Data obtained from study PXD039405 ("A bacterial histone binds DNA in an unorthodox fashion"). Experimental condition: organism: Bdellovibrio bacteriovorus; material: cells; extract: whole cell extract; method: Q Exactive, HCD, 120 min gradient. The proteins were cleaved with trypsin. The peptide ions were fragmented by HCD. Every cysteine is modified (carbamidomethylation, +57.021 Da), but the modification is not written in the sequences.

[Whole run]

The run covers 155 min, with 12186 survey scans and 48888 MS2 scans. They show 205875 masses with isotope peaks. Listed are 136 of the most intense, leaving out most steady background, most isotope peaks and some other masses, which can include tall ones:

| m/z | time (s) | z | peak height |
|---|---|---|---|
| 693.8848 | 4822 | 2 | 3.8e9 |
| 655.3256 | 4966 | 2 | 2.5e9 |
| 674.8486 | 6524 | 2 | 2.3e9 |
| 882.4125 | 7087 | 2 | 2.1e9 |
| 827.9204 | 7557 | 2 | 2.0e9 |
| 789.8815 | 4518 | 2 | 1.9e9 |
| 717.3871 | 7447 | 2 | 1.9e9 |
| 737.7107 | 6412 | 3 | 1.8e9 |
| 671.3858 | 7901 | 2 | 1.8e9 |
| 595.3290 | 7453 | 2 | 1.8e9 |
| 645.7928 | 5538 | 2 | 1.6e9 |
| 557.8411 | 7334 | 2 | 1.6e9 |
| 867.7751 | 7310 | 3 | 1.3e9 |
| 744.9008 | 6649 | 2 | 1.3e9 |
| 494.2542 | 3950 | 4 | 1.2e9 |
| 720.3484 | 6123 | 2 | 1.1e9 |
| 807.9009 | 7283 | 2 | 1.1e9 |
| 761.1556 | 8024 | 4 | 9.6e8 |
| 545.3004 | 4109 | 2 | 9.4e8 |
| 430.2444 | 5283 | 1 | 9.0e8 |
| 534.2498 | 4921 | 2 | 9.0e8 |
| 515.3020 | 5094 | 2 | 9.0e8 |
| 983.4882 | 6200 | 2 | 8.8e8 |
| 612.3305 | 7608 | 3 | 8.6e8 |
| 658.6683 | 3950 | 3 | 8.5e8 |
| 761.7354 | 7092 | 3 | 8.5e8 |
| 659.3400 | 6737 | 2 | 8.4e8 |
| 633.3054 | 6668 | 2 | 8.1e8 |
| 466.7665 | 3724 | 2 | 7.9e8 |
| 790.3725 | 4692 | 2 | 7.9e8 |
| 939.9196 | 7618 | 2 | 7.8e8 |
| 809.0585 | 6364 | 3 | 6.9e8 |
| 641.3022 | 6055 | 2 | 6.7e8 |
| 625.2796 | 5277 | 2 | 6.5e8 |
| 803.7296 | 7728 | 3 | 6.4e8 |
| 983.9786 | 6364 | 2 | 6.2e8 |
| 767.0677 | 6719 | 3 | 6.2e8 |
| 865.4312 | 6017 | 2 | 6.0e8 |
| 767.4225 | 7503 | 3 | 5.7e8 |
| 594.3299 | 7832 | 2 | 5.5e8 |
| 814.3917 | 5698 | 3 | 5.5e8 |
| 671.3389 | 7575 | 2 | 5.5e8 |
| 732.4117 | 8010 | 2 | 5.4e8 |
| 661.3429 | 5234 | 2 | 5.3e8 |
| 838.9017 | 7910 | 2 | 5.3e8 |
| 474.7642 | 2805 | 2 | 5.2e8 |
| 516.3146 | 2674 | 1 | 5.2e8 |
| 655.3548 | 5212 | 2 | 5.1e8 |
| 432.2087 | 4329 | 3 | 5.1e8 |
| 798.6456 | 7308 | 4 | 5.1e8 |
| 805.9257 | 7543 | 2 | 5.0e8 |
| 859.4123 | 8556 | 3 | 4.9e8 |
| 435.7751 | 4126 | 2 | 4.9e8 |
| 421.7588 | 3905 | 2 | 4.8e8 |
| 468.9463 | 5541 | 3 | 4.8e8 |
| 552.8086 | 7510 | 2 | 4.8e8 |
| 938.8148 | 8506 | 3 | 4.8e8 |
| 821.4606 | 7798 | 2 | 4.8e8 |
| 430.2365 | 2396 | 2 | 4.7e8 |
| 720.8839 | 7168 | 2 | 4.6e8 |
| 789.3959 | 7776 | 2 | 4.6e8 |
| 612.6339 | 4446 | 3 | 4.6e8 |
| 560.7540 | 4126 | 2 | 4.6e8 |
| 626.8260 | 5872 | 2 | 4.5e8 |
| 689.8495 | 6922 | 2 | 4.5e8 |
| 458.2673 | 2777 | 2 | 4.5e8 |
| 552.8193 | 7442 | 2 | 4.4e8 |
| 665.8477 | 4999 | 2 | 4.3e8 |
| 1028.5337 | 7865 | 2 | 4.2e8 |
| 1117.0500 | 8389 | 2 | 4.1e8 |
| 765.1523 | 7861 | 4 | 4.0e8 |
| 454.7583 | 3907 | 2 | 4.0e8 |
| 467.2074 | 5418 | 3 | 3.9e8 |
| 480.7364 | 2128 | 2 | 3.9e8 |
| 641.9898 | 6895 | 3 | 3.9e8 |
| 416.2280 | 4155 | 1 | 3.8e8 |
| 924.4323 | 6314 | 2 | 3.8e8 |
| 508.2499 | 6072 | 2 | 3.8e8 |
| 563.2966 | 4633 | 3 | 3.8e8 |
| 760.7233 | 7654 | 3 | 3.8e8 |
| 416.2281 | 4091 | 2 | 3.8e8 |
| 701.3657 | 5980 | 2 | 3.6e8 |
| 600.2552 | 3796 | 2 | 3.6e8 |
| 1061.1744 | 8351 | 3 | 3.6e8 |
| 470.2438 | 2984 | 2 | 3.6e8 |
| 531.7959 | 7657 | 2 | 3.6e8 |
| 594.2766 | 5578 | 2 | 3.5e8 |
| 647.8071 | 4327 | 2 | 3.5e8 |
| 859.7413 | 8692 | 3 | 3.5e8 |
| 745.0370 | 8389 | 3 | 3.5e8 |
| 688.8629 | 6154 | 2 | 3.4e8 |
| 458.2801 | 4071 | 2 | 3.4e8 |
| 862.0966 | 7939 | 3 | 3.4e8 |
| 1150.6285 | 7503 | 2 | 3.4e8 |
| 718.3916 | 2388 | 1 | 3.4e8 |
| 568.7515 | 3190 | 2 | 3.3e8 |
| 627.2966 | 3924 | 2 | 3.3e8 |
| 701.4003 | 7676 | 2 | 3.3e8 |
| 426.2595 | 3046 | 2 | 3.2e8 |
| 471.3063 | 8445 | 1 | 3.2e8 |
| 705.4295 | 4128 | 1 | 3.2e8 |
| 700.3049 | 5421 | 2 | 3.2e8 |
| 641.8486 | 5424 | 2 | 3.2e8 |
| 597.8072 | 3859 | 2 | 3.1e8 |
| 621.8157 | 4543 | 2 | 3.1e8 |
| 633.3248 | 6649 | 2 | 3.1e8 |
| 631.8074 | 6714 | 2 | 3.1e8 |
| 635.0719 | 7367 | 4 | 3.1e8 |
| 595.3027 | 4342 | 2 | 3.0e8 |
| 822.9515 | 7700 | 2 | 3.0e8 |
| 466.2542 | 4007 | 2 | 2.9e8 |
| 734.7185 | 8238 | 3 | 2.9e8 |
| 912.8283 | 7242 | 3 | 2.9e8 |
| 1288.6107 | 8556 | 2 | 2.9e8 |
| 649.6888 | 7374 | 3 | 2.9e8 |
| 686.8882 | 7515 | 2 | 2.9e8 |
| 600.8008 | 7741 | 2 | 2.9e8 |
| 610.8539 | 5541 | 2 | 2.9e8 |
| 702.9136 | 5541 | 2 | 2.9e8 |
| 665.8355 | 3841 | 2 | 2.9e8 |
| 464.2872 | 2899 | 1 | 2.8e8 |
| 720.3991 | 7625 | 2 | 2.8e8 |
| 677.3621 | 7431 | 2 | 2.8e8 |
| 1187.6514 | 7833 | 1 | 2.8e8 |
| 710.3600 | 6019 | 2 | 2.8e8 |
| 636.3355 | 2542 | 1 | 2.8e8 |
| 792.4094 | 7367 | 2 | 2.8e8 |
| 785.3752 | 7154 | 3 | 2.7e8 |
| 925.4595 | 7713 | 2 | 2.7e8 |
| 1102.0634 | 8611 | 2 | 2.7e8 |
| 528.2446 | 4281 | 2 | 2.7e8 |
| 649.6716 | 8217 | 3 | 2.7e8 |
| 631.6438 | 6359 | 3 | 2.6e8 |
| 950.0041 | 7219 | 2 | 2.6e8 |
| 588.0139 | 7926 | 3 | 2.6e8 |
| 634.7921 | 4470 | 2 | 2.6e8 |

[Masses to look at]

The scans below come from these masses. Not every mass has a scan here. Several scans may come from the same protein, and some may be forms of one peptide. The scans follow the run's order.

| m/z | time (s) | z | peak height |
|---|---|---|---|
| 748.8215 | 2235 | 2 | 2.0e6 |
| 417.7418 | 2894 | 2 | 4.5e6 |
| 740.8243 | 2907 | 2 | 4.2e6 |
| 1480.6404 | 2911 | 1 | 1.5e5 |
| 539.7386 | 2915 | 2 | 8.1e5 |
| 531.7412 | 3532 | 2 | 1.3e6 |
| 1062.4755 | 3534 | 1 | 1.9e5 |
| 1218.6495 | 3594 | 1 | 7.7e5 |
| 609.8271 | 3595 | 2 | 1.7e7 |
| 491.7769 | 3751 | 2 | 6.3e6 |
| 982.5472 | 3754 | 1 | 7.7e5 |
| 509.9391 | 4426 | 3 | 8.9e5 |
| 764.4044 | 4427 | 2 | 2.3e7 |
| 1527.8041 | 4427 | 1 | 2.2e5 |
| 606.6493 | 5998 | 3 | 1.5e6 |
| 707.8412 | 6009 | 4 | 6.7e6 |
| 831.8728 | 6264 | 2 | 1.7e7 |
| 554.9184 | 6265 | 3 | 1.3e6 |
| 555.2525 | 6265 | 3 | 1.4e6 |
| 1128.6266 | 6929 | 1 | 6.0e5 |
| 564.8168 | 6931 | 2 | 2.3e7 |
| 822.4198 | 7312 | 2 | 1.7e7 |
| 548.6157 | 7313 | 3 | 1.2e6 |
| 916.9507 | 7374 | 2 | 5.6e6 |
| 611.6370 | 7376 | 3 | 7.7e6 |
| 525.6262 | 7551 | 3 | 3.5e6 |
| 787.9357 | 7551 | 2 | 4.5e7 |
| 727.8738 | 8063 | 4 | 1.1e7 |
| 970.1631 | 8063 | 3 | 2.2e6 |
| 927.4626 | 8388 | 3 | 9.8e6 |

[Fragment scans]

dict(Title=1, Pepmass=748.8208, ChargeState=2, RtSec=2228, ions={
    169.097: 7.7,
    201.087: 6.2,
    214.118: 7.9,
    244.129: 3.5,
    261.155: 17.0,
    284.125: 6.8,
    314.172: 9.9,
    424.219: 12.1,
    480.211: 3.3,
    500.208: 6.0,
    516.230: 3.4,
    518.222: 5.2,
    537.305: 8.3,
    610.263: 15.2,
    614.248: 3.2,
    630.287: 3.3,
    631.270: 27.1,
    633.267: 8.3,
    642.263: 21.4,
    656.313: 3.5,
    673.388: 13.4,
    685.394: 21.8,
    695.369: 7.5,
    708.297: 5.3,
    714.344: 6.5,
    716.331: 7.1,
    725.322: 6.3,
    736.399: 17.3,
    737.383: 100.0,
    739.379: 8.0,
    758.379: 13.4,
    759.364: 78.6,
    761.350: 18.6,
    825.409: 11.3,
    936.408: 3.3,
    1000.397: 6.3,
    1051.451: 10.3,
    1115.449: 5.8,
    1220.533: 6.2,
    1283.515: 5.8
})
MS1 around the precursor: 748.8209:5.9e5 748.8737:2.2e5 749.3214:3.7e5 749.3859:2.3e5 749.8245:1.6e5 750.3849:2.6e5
Ranking:
* VNPADGTM[Oxidation]TNM[Oxidation]EGK, strong
Ions assigned:
214.118	b2
480.211	y4
610.263	y12-CH4SO 2+
633.267	y12-H2O 2+
642.263	y12 2+
936.408	y9-CH4SO
1000.397	y9
1283.515	y12

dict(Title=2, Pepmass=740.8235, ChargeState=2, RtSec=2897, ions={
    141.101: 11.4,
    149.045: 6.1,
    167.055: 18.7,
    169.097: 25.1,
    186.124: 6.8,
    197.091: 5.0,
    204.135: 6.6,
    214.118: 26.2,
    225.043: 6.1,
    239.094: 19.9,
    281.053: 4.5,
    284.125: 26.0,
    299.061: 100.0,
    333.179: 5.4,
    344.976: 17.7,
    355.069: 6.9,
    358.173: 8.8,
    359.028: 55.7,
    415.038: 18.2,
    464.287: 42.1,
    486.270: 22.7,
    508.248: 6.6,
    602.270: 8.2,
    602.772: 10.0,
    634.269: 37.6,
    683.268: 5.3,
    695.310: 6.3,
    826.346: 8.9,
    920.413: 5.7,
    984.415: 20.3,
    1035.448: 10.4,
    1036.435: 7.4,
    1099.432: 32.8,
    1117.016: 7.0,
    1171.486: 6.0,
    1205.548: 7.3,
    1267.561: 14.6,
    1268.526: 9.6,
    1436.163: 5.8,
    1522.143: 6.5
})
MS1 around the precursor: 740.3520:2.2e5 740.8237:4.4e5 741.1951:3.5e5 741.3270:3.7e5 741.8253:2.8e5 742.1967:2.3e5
Compared with scan 1, the neutral mass is about 15.99 Da lighter. Recurring here: that scan's b2. Moved by the same mass, divided by the ion's charge: scan 1's y9 to 984.415, y12 2+ to 634.269.
Ranking:
* VNPADGTMTNM[Oxidation]EGK, strong
* VNPADGTM[Oxidation]TNMEGK, very weak
Ions assigned, assuming the first:
186.124	a2
197.091	b2-NH3
204.135	y2
214.118	b2
284.125	int PAD
333.179	y3
602.270	y12-CH4SO 2+
602.772	y12-CH4SO 2+ isotope
634.269	y12 2+
695.310	y6
826.346	y7
920.413	y9-CH4SO
984.415	y9
1035.448	y10-CH4SO
1099.432	y10

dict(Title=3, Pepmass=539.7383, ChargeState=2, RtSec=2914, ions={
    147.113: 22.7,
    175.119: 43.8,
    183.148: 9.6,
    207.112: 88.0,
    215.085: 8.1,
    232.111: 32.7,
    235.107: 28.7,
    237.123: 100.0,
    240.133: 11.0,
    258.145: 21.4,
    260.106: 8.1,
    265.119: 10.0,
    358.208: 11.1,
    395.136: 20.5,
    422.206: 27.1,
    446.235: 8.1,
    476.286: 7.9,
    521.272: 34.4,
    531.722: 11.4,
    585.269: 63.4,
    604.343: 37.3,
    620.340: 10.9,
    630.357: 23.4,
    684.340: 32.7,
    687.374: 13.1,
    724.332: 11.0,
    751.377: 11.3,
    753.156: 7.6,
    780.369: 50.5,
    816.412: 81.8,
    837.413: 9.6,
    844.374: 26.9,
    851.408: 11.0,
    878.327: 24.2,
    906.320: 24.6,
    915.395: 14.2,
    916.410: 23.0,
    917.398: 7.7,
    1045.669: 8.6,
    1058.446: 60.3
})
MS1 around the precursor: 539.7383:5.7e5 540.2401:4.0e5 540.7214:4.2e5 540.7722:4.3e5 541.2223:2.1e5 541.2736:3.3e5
Ranking:
* YACVYM[Oxidation]QK, very strong
Ions assigned:
147.113	y1
207.112	a2
235.107	b2
258.145	y2-NH3
358.208	y3-CH4SO
395.136	b3
422.206	y3
521.272	y4-CH4SO
585.269	y4
620.340	y5-CH4SO
684.340	y5
780.369	y6-CH4SO
844.374	y6
851.408	y7-CH4SO
915.395	y7

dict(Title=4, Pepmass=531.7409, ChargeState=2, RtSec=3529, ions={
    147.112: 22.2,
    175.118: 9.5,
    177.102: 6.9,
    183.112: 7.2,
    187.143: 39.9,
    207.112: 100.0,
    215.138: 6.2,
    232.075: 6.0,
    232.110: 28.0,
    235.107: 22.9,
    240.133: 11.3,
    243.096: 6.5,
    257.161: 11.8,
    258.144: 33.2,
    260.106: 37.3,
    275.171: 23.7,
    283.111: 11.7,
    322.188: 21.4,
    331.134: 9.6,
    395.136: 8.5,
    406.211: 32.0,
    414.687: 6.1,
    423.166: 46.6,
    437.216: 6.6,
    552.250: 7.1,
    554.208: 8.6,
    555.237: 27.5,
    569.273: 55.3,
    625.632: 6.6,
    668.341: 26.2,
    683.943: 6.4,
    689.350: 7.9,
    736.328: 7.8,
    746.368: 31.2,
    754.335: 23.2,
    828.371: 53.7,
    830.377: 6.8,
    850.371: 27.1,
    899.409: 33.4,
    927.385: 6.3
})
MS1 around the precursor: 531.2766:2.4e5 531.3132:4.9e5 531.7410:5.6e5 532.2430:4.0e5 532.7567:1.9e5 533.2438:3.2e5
Against scan 3, the neutral mass is about 15.99 Da lighter. Shared peaks include that scan's b2, b3 and y1. Moved by the same mass: scan 3's y3 to 406.211, y4 to 569.273, y5 to 668.341, y6 to 828.371, y7 to 899.409.
Ranking:
* YACVYMQK, very strong
Ions assigned:
147.112	y1
207.112	a2
232.075	int AC
232.110	int CV-CO
235.107	b2
257.161	y2-H2O
258.144	y2-NH3
260.106	int CV
275.171	y2
395.136	b3
406.211	y3
414.687	y6 2+
423.166	int CVY
552.250	y4-NH3
554.208	int CVYM
569.273	y4
668.341	y5
828.371	y6
899.409	y7

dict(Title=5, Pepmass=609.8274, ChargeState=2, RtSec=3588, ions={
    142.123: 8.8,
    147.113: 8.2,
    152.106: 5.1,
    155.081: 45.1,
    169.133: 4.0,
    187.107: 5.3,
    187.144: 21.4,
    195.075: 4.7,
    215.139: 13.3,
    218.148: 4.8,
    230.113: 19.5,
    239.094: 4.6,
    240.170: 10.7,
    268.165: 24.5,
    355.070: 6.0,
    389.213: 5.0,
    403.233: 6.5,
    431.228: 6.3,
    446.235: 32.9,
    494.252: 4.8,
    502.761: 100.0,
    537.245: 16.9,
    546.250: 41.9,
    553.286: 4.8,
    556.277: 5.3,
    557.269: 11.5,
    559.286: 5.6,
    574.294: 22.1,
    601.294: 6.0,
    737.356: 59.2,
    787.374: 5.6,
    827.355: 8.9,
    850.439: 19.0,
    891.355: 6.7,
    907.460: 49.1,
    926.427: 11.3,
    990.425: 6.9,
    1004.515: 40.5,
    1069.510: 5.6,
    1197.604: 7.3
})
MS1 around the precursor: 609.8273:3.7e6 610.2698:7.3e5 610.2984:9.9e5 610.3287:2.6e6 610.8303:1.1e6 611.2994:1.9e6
Ranking:
* LTPGIYQGGNAK, very strong
Ions assigned:
147.113	y1
155.081	int PG
187.144	a2
215.139	b2
218.148	y2
268.165	int PGI
389.213	y4
431.228	int PGIY
446.235	y5
494.252	y10-NH3 2+
502.761	y10 2+
553.286	y11 2+
557.269	y6-NH3
559.286	int PGIYQ
574.294	y6
737.356	y7
850.439	y8
907.460	y9
1004.515	y10

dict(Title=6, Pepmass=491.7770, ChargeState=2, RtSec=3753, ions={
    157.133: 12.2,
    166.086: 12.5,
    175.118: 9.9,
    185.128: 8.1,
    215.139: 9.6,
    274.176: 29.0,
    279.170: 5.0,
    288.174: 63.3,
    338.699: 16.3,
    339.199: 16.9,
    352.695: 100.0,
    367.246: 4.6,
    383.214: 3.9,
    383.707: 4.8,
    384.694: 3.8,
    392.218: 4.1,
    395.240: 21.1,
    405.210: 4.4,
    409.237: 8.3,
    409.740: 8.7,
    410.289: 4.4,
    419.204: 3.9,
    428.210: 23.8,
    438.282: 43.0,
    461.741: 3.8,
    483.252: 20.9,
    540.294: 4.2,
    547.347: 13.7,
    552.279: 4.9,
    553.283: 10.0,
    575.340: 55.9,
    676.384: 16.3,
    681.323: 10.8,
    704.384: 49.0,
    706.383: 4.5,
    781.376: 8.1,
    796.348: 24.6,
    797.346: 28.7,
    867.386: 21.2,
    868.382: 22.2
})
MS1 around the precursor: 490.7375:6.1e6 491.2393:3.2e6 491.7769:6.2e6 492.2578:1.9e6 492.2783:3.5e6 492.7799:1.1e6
Ranking:
* RPLAHEIF, very strong
Ions assigned:
166.086	y1
279.170	y2
288.174	b5 2+
352.695	b6 2+
367.246	b3
409.237	b7 2+
409.740	b7 2+ isotope
410.289	a4
438.282	b4
547.347	a5
575.340	b5
676.384	a6
704.384	b6
Probably co-isolated: IADEFTER (2+), giving y1 175.118, b2 185.128, y3 405.210, y4 552.279, y5 681.323, y6 796.348, y7 867.386

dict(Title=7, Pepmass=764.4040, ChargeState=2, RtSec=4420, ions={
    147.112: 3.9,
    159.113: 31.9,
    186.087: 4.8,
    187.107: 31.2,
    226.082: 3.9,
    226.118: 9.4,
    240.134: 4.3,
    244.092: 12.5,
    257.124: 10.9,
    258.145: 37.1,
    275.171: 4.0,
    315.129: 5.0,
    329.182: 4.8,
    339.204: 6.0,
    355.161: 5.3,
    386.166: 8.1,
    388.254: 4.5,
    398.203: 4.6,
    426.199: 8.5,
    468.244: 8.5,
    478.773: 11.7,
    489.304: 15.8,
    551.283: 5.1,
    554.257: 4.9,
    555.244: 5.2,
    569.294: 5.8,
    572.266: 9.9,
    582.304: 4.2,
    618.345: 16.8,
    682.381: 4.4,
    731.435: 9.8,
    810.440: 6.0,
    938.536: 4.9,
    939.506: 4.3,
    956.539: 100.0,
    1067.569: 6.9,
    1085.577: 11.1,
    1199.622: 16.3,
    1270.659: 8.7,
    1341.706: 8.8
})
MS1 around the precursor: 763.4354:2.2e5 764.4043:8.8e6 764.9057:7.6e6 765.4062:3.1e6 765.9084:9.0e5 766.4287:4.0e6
Ranking:
* SVAANEPQIETLQK, very strong
Ions assigned:
147.112	y1
159.113	a2
186.087	int AN
187.107	b2
226.082	int NE-H2O
226.118	int PQ
240.134	b3-H2O
244.092	int NE
257.124	int AAN
258.145	b3
275.171	y2
315.129	int ANE
329.182	b4
339.204	int PQI
355.161	int EPQ
386.166	int AANE
388.254	y3
426.199	b5-NH3
468.244	int EPQI
478.773	y8 2+
489.304	y4
554.257	b6-H2O
555.244	b6-NH3
569.294	int PQIET
572.266	b6
618.345	y5
682.381	int PQIETL
731.435	y6
938.536	y8-H2O
939.506	y8-NH3
956.539	y8
1067.569	y9-H2O
1085.577	y9
1199.622	y10
1270.659	y11
1341.706	y12

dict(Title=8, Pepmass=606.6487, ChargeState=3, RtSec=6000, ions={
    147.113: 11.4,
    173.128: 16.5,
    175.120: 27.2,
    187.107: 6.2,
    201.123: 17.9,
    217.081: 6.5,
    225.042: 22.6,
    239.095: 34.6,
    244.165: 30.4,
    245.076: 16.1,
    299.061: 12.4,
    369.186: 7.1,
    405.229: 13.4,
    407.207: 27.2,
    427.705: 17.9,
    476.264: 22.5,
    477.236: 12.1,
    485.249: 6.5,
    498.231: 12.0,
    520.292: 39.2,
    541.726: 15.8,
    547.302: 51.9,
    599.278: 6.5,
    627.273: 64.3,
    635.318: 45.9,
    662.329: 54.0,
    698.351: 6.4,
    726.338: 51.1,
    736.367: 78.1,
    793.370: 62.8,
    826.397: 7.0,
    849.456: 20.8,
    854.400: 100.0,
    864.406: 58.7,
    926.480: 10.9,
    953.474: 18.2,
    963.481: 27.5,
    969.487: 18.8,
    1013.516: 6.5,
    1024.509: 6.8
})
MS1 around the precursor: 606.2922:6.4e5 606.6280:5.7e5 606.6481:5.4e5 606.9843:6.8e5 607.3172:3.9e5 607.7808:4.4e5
Ranking:
* KKEPLEDELTDIMTR, weak
* KKEPLEDELTDLMTR, weak
Ions assigned, assuming the first:
175.120	y1
407.207	y3
485.249	b8 2+
520.292	y4
635.318	y5
736.367	y6
849.456	y7
969.487	b8
Probably co-isolated: RPDEEVQVAMDAAVMR (3+), giving b3 369.186, y3 405.229, y4 476.264, b4 498.231, y5 547.302, b5 627.273, y6 662.329, b6 726.338, y7 793.370, b7 854.400, y8 864.406, b8 953.474, y9 963.481, b9 1024.509

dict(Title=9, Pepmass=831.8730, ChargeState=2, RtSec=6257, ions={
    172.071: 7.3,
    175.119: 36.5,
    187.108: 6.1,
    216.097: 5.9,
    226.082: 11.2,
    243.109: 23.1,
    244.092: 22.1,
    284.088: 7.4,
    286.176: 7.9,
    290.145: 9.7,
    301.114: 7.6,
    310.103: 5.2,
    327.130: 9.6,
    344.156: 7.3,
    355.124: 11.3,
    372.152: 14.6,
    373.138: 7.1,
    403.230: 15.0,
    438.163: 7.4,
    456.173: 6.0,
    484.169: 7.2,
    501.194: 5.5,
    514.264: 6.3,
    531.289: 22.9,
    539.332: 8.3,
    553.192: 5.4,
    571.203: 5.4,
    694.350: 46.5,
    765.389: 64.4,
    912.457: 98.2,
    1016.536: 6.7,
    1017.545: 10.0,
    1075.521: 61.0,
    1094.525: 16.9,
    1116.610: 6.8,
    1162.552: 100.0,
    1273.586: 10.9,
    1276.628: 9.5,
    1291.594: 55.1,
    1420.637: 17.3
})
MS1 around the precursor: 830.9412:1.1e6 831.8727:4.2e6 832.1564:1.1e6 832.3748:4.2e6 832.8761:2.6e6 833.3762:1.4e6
Ranking:
* AGNEESYFAYQLDR, very strong
Ions assigned:
172.071	int GN
175.119	y1
216.097	int NE-CO
226.082	b3-NH3
243.109	b3
244.092	int NE
290.145	y2
301.114	int GNE
344.156	a4
355.124	b4-NH3
372.152	b4
373.138	int NEE
403.230	y3
484.169	b5-NH3
501.194	b5
514.264	y4-NH3
531.289	y4
571.203	b6-NH3
694.350	y5
765.389	y6
912.457	y7
1075.521	y8
1162.552	y9
1273.586	y10-H2O
1291.594	y10
1420.637	y11

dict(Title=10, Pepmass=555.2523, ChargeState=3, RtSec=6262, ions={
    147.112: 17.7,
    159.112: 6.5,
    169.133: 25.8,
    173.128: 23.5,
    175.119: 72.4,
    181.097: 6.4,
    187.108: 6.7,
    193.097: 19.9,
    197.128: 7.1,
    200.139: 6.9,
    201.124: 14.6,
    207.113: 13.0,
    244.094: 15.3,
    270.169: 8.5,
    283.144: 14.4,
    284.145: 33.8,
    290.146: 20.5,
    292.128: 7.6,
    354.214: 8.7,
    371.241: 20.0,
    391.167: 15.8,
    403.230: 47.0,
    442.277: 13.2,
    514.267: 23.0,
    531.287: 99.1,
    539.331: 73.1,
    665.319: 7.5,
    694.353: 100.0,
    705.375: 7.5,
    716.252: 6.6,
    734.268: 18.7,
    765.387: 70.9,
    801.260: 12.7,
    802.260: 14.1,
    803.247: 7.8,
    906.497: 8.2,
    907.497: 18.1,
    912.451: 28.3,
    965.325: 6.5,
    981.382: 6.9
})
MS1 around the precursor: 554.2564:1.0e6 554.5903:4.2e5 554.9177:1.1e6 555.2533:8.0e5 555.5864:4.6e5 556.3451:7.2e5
Ranking:
* AGNEESYFAYQLDR picked at isotope +1, strong
Ions assigned:
175.119	y1
244.094	int NE
290.146	y2
292.128	int YQ
403.230	y3
514.267	y4-NH3
531.287	y4
694.353	y5
734.268	b7-NH3
765.387	y6
912.451	y7

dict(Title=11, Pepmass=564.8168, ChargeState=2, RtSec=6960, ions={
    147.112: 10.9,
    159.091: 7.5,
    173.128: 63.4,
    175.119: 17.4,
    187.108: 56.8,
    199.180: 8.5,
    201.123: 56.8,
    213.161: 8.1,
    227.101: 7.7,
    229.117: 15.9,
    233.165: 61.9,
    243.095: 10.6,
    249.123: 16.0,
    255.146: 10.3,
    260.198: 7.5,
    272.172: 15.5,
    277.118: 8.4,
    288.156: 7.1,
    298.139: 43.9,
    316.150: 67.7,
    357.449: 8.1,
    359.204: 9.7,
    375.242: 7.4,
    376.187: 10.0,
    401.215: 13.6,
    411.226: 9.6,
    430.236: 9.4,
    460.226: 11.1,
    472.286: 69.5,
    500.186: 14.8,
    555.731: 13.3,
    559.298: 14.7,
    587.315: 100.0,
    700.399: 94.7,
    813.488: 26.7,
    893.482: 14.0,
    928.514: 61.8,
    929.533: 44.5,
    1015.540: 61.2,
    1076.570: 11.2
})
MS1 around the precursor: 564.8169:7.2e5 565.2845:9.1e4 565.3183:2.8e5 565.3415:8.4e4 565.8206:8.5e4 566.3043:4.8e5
Ranking:
* LSDLLDLSPR, very strong
Ions assigned:
173.128	a2
175.119	y1
201.123	b2
229.117	int DL
255.146	y2-NH3
272.172	y2
288.156	a3
298.139	b3-H2O
316.150	b3
359.204	y3
411.226	b4-H2O
472.286	y4
587.315	y5
700.399	y6
813.488	y7
928.514	y8
1015.540	y9

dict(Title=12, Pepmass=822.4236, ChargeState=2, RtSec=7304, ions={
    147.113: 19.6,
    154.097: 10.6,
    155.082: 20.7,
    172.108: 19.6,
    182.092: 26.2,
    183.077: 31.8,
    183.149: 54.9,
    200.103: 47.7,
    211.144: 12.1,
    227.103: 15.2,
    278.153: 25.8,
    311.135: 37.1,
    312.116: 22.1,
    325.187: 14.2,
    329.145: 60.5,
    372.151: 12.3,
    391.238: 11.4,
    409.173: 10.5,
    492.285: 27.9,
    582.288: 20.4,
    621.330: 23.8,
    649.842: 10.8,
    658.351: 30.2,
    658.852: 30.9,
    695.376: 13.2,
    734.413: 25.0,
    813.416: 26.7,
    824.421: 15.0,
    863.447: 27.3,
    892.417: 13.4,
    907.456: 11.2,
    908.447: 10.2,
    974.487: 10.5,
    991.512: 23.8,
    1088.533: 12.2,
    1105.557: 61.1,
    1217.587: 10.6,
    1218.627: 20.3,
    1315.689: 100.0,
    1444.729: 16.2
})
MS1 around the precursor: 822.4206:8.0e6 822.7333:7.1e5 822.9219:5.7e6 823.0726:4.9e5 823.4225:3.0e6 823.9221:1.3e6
Ranking:
* QAEPINQEIETLMK, strong
Ions assigned:
147.113	y1
172.108	a2
182.092	b2-H2O
183.077	b2-NH3
183.149	int PI-CO
200.103	b2
211.144	int PI
227.103	int EP
278.153	y2
311.135	b3-H2O
312.116	b3-NH3
325.187	int PIN
329.145	b3
372.151	int NQE
391.238	y3
409.173	b4-NH3
492.285	y4
582.288	int PINQE
621.330	y5
649.842	y11-NH3 2+
658.351	y11 2+
658.852	y11 2+ isotope
695.376	int PINQEI
734.413	y6
813.416	parent-H2O 2+
863.447	y7
892.417	b8-H2O
974.487	y8-NH3
991.512	y8
1088.533	y9-NH3
1105.557	y9
1218.627	y10
1315.689	y11
1444.729	y12

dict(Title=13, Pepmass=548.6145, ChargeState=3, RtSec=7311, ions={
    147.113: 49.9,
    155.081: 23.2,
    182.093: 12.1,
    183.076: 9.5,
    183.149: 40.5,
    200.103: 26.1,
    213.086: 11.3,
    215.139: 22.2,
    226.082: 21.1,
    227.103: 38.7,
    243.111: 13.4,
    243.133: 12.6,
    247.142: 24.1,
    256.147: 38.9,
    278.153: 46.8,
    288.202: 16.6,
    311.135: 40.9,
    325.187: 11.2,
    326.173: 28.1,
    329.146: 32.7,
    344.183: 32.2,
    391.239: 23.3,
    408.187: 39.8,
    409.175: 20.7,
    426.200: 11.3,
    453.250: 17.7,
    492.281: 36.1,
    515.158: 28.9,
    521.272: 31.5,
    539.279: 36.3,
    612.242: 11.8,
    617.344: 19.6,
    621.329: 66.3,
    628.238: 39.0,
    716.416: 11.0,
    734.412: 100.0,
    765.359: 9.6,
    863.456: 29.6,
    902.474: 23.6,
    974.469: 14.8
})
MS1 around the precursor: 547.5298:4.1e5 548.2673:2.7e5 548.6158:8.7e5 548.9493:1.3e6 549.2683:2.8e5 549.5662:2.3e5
The same neutral mass as scan 12, at another charge and at about the same time. Recurring here: that scan's b3, y1, y2, y3, y4, y5, y6 and y7.
Ranking:
* QAEPINQEIETLMK, very strong
Ions assigned:
147.113	y1
182.093	b2-H2O
183.076	b2-NH3
200.103	b2
215.139	int TL
227.103	int EP
243.111	int NQ
243.133	int EI
278.153	y2
311.135	b3-H2O
325.187	int PIN
326.173	int IET-H2O
329.146	b3
344.183	int IET
391.239	y3
408.187	b4-H2O
409.175	b4-NH3
426.200	b4
492.281	y4
521.272	b5-H2O
539.279	b5
621.329	y5
734.412	y6
863.456	y7

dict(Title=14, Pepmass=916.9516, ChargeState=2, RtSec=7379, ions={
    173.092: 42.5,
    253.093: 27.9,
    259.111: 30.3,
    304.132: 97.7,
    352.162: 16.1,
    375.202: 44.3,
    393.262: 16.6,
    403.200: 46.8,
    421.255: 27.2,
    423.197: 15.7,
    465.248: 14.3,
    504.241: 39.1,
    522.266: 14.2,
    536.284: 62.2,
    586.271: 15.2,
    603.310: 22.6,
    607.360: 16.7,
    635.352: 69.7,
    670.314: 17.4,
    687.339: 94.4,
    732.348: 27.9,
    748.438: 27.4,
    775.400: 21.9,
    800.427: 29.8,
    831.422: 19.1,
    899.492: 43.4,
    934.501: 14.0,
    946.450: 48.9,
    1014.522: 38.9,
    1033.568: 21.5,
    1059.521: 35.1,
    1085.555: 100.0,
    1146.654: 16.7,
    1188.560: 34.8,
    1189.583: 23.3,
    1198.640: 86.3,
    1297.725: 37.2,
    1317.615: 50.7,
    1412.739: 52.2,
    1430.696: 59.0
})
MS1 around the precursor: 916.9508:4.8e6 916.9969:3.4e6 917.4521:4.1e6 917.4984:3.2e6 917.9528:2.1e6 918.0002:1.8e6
Ranking:
* TAMVIEELDVEVENNK, very strong
Ions assigned:
173.092	b2
304.132	b3
375.202	y3
403.200	b4
504.241	y4
586.271	y10-NH3 2+
603.310	y5
732.348	y6
831.422	y7
946.450	y8
1059.521	y9
1188.560	y10
1317.615	y11
1430.696	y12

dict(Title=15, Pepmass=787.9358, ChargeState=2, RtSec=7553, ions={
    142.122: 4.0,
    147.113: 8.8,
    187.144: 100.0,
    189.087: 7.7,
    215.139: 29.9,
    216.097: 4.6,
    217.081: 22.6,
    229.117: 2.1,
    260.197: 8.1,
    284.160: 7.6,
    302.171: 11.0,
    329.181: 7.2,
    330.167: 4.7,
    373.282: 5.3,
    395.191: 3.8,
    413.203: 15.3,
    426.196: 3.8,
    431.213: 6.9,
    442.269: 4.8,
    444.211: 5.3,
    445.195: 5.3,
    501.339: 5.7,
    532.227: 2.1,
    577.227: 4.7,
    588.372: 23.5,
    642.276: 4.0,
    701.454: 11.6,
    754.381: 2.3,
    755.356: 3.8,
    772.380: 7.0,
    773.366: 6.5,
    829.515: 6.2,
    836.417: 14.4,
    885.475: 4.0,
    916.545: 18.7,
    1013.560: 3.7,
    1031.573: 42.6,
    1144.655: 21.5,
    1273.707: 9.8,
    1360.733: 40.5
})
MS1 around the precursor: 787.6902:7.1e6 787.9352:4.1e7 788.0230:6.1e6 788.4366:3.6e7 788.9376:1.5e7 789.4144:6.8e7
Ranking:
* TISEIDSQISQLIK, very strong
Ions assigned:
147.113	y1
187.144	a2
189.087	int SE-CO
215.139	b2
216.097	int SQ
217.081	int SE
229.117	int ID
260.197	y2
284.160	b3-H2O
302.171	b3
329.181	int SQI
330.167	int ISE
373.282	y3
413.203	b4-H2O
431.213	b4
442.269	int ISQL
444.211	int IDSQ
445.195	int SEID
501.339	y4
588.372	y5
701.454	y6
829.515	y7
916.545	y8
1013.560	y9-H2O
1031.573	y9
1144.655	y10
1273.707	y11
1360.733	y12

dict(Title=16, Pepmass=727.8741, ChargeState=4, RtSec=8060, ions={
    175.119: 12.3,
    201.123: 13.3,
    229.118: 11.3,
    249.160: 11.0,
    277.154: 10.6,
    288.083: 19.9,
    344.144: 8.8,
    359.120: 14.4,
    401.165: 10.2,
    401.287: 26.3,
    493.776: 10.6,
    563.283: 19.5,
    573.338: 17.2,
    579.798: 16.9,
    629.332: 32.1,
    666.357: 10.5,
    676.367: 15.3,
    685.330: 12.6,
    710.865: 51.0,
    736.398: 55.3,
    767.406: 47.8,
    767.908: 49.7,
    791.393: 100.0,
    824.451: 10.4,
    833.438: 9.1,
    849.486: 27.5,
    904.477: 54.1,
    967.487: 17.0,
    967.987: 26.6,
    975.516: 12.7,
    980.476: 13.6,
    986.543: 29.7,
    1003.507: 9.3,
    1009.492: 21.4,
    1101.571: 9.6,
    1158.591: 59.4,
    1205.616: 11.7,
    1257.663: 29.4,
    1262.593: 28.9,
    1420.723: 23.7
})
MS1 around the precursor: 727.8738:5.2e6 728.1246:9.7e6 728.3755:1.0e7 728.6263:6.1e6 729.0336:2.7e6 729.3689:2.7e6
Ranking:
* KFTADLDLAGDDILYVGDHIYGDILR, very strong
Ions assigned:
175.119	y1
201.123	int DL-CO
229.118	int DL
249.160	int LY-CO
277.154	int LY
288.083	int GDD
344.144	int DLD
359.120	int AGDD
401.165	int GDDI
401.287	y3
493.776	y8 2+
563.283	b5
573.338	y5
579.798	y10 2+
629.332	y11 2+
676.367	b6
710.865	y12 2+
736.398	y6
767.406	y13 2+
767.908	y13 2+ isotope
791.393	b7
849.486	y7
904.477	b8
967.487	y17 2+
967.987	y17 2+ isotope
975.516	b9
986.543	y8
1101.571	y9
1158.591	y10
1257.663	y11
1262.593	b12
1420.723	y12

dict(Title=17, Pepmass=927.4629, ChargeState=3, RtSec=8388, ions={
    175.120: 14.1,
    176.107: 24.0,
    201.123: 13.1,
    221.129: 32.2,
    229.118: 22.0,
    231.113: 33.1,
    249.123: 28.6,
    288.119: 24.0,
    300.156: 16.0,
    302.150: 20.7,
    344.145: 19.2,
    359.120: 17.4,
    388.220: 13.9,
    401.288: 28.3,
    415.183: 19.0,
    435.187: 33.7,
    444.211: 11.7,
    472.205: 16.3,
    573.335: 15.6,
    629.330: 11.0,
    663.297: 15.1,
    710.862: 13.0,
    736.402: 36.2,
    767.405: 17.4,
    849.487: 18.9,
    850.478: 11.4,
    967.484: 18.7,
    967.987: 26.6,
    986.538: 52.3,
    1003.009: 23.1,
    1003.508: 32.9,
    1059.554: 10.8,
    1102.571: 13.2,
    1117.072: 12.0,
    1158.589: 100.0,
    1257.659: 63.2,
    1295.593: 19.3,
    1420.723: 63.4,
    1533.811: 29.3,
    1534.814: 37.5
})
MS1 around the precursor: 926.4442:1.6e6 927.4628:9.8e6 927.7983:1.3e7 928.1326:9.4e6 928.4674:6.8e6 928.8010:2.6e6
Against scan 16, the neutral mass is about 128.10 Da lighter. Shared peaks include that scan's y8, y10, y11, y11 2+, y12, y12 2+, y13 2+ and y17 2+. Moved by the same mass: scan 16's b5 to 435.187 (b4 here), b7 to 663.297 (b6 here).
Ranking:
* FTADLDLAGDDILYVGDHIYGDILR, very strong
Ions assigned:
175.120	y1
201.123	int DL-CO
221.129	a2
229.118	int DL
231.113	b2-H2O
249.123	b2
288.119	int TAD
300.156	int ADL
302.150	b3-H2O
344.145	int DLD
359.120	int AGDD
401.288	y3
415.183	int ADLD
435.187	b4
573.335	y5
629.330	y11 2+
663.297	b6
710.862	y12 2+
736.402	y6
767.405	y13 2+
849.487	y7
967.484	y17 2+
967.987	y17 2+ isotope
986.538	y8
1003.009	y18 2+
1003.508	y18 2+ isotope
1059.554	y19 2+
1117.072	y20 2+
1158.589	y10
1257.659	y11
1420.723	y12
1533.811	y13
1534.814	y13 isotope

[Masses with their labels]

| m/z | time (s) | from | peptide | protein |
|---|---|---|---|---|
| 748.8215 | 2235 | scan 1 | VNPADGTM[Oxidation]TNM[Oxidation]EGK | 5'-nucleotidase (Q6MHJ1) |
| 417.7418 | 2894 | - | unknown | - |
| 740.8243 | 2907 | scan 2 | VNPADGTMTNM[Oxidation]EGK (site uncertain) | 5'-nucleotidase (Q6MHJ1) |
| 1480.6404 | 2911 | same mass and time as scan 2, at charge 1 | VNPADGTMTNM[Oxidation]EGK (site uncertain) | 5'-nucleotidase (Q6MHJ1) |
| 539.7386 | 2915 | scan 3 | YACVYM[Oxidation]QK | 5'-nucleotidase (Q6MHJ1) |
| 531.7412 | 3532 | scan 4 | YACVYMQK | 5'-nucleotidase (Q6MHJ1) |
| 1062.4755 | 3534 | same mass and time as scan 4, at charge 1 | YACVYMQK | 5'-nucleotidase (Q6MHJ1) |
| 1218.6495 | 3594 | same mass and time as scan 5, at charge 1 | LTPGIYQGGNAK | 5'-nucleotidase (Q6MHJ1) |
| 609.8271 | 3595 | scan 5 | LTPGIYQGGNAK | 5'-nucleotidase (Q6MHJ1) |
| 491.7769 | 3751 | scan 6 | RPLAHEIF | 5'-nucleotidase (Q6MHJ1) |
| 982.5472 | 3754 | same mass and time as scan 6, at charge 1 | RPLAHEIF | 5'-nucleotidase (Q6MHJ1) |
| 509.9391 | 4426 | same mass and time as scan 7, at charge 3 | SVAANEPQIETLQK | 5'-nucleotidase (Q6MHJ1) |
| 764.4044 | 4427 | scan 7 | SVAANEPQIETLQK | 5'-nucleotidase (Q6MHJ1) |
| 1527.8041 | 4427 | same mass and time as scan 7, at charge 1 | SVAANEPQIETLQK | 5'-nucleotidase (Q6MHJ1) |
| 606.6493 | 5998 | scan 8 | KKEPLEDELTDIMTR (I or L uncertain) | 5'-nucleotidase (Q6MHJ1) |
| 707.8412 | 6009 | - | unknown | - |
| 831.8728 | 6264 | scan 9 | AGNEESYFAYQLDR | 5'-nucleotidase (Q6MHJ1) |
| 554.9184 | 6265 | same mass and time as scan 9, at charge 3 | AGNEESYFAYQLDR | 5'-nucleotidase (Q6MHJ1) |
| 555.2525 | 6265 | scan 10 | AGNEESYFAYQLDR picked at isotope +1 | 5'-nucleotidase (Q6MHJ1) |
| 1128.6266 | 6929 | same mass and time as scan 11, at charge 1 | LSDLLDLSPR | 5'-nucleotidase (Q6MHJ1) |
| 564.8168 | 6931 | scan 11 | LSDLLDLSPR | 5'-nucleotidase (Q6MHJ1) |
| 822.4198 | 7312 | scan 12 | QAEPINQEIETLMK | 5'-nucleotidase (Q6MHJ1) |
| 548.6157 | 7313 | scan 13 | QAEPINQEIETLMK | 5'-nucleotidase (Q6MHJ1) |
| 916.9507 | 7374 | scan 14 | TAMVIEELDVEVENNK | 5'-nucleotidase (Q6MHJ1) |
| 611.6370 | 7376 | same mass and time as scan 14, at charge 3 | TAMVIEELDVEVENNK | 5'-nucleotidase (Q6MHJ1) |
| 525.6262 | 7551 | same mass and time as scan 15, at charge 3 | TISEIDSQISQLIK | 5'-nucleotidase (Q6MHJ1) |
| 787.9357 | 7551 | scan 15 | TISEIDSQISQLIK | 5'-nucleotidase (Q6MHJ1) |
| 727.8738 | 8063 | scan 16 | KFTADLDLAGDDILYVGDHIYGDILR | 5'-nucleotidase (Q6MHJ1) |
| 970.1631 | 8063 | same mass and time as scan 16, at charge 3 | KFTADLDLAGDDILYVGDHIYGDILR | 5'-nucleotidase (Q6MHJ1) |
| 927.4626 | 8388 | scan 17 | FTADLDLAGDDILYVGDHIYGDILR | 5'-nucleotidase (Q6MHJ1) |

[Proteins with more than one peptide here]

- Scans 1, 2, 3, 4, 5, 6, 7, 8, 9, 10, 11, 12, 13, 14, 15, 16 and 17: 13 peptides of 5'-nucleotidase (Bd3551, Q6MHJ1). These scans cover residues 259-310, 319-363, 368-395, 411-442 and 450-457 of its 457 residues.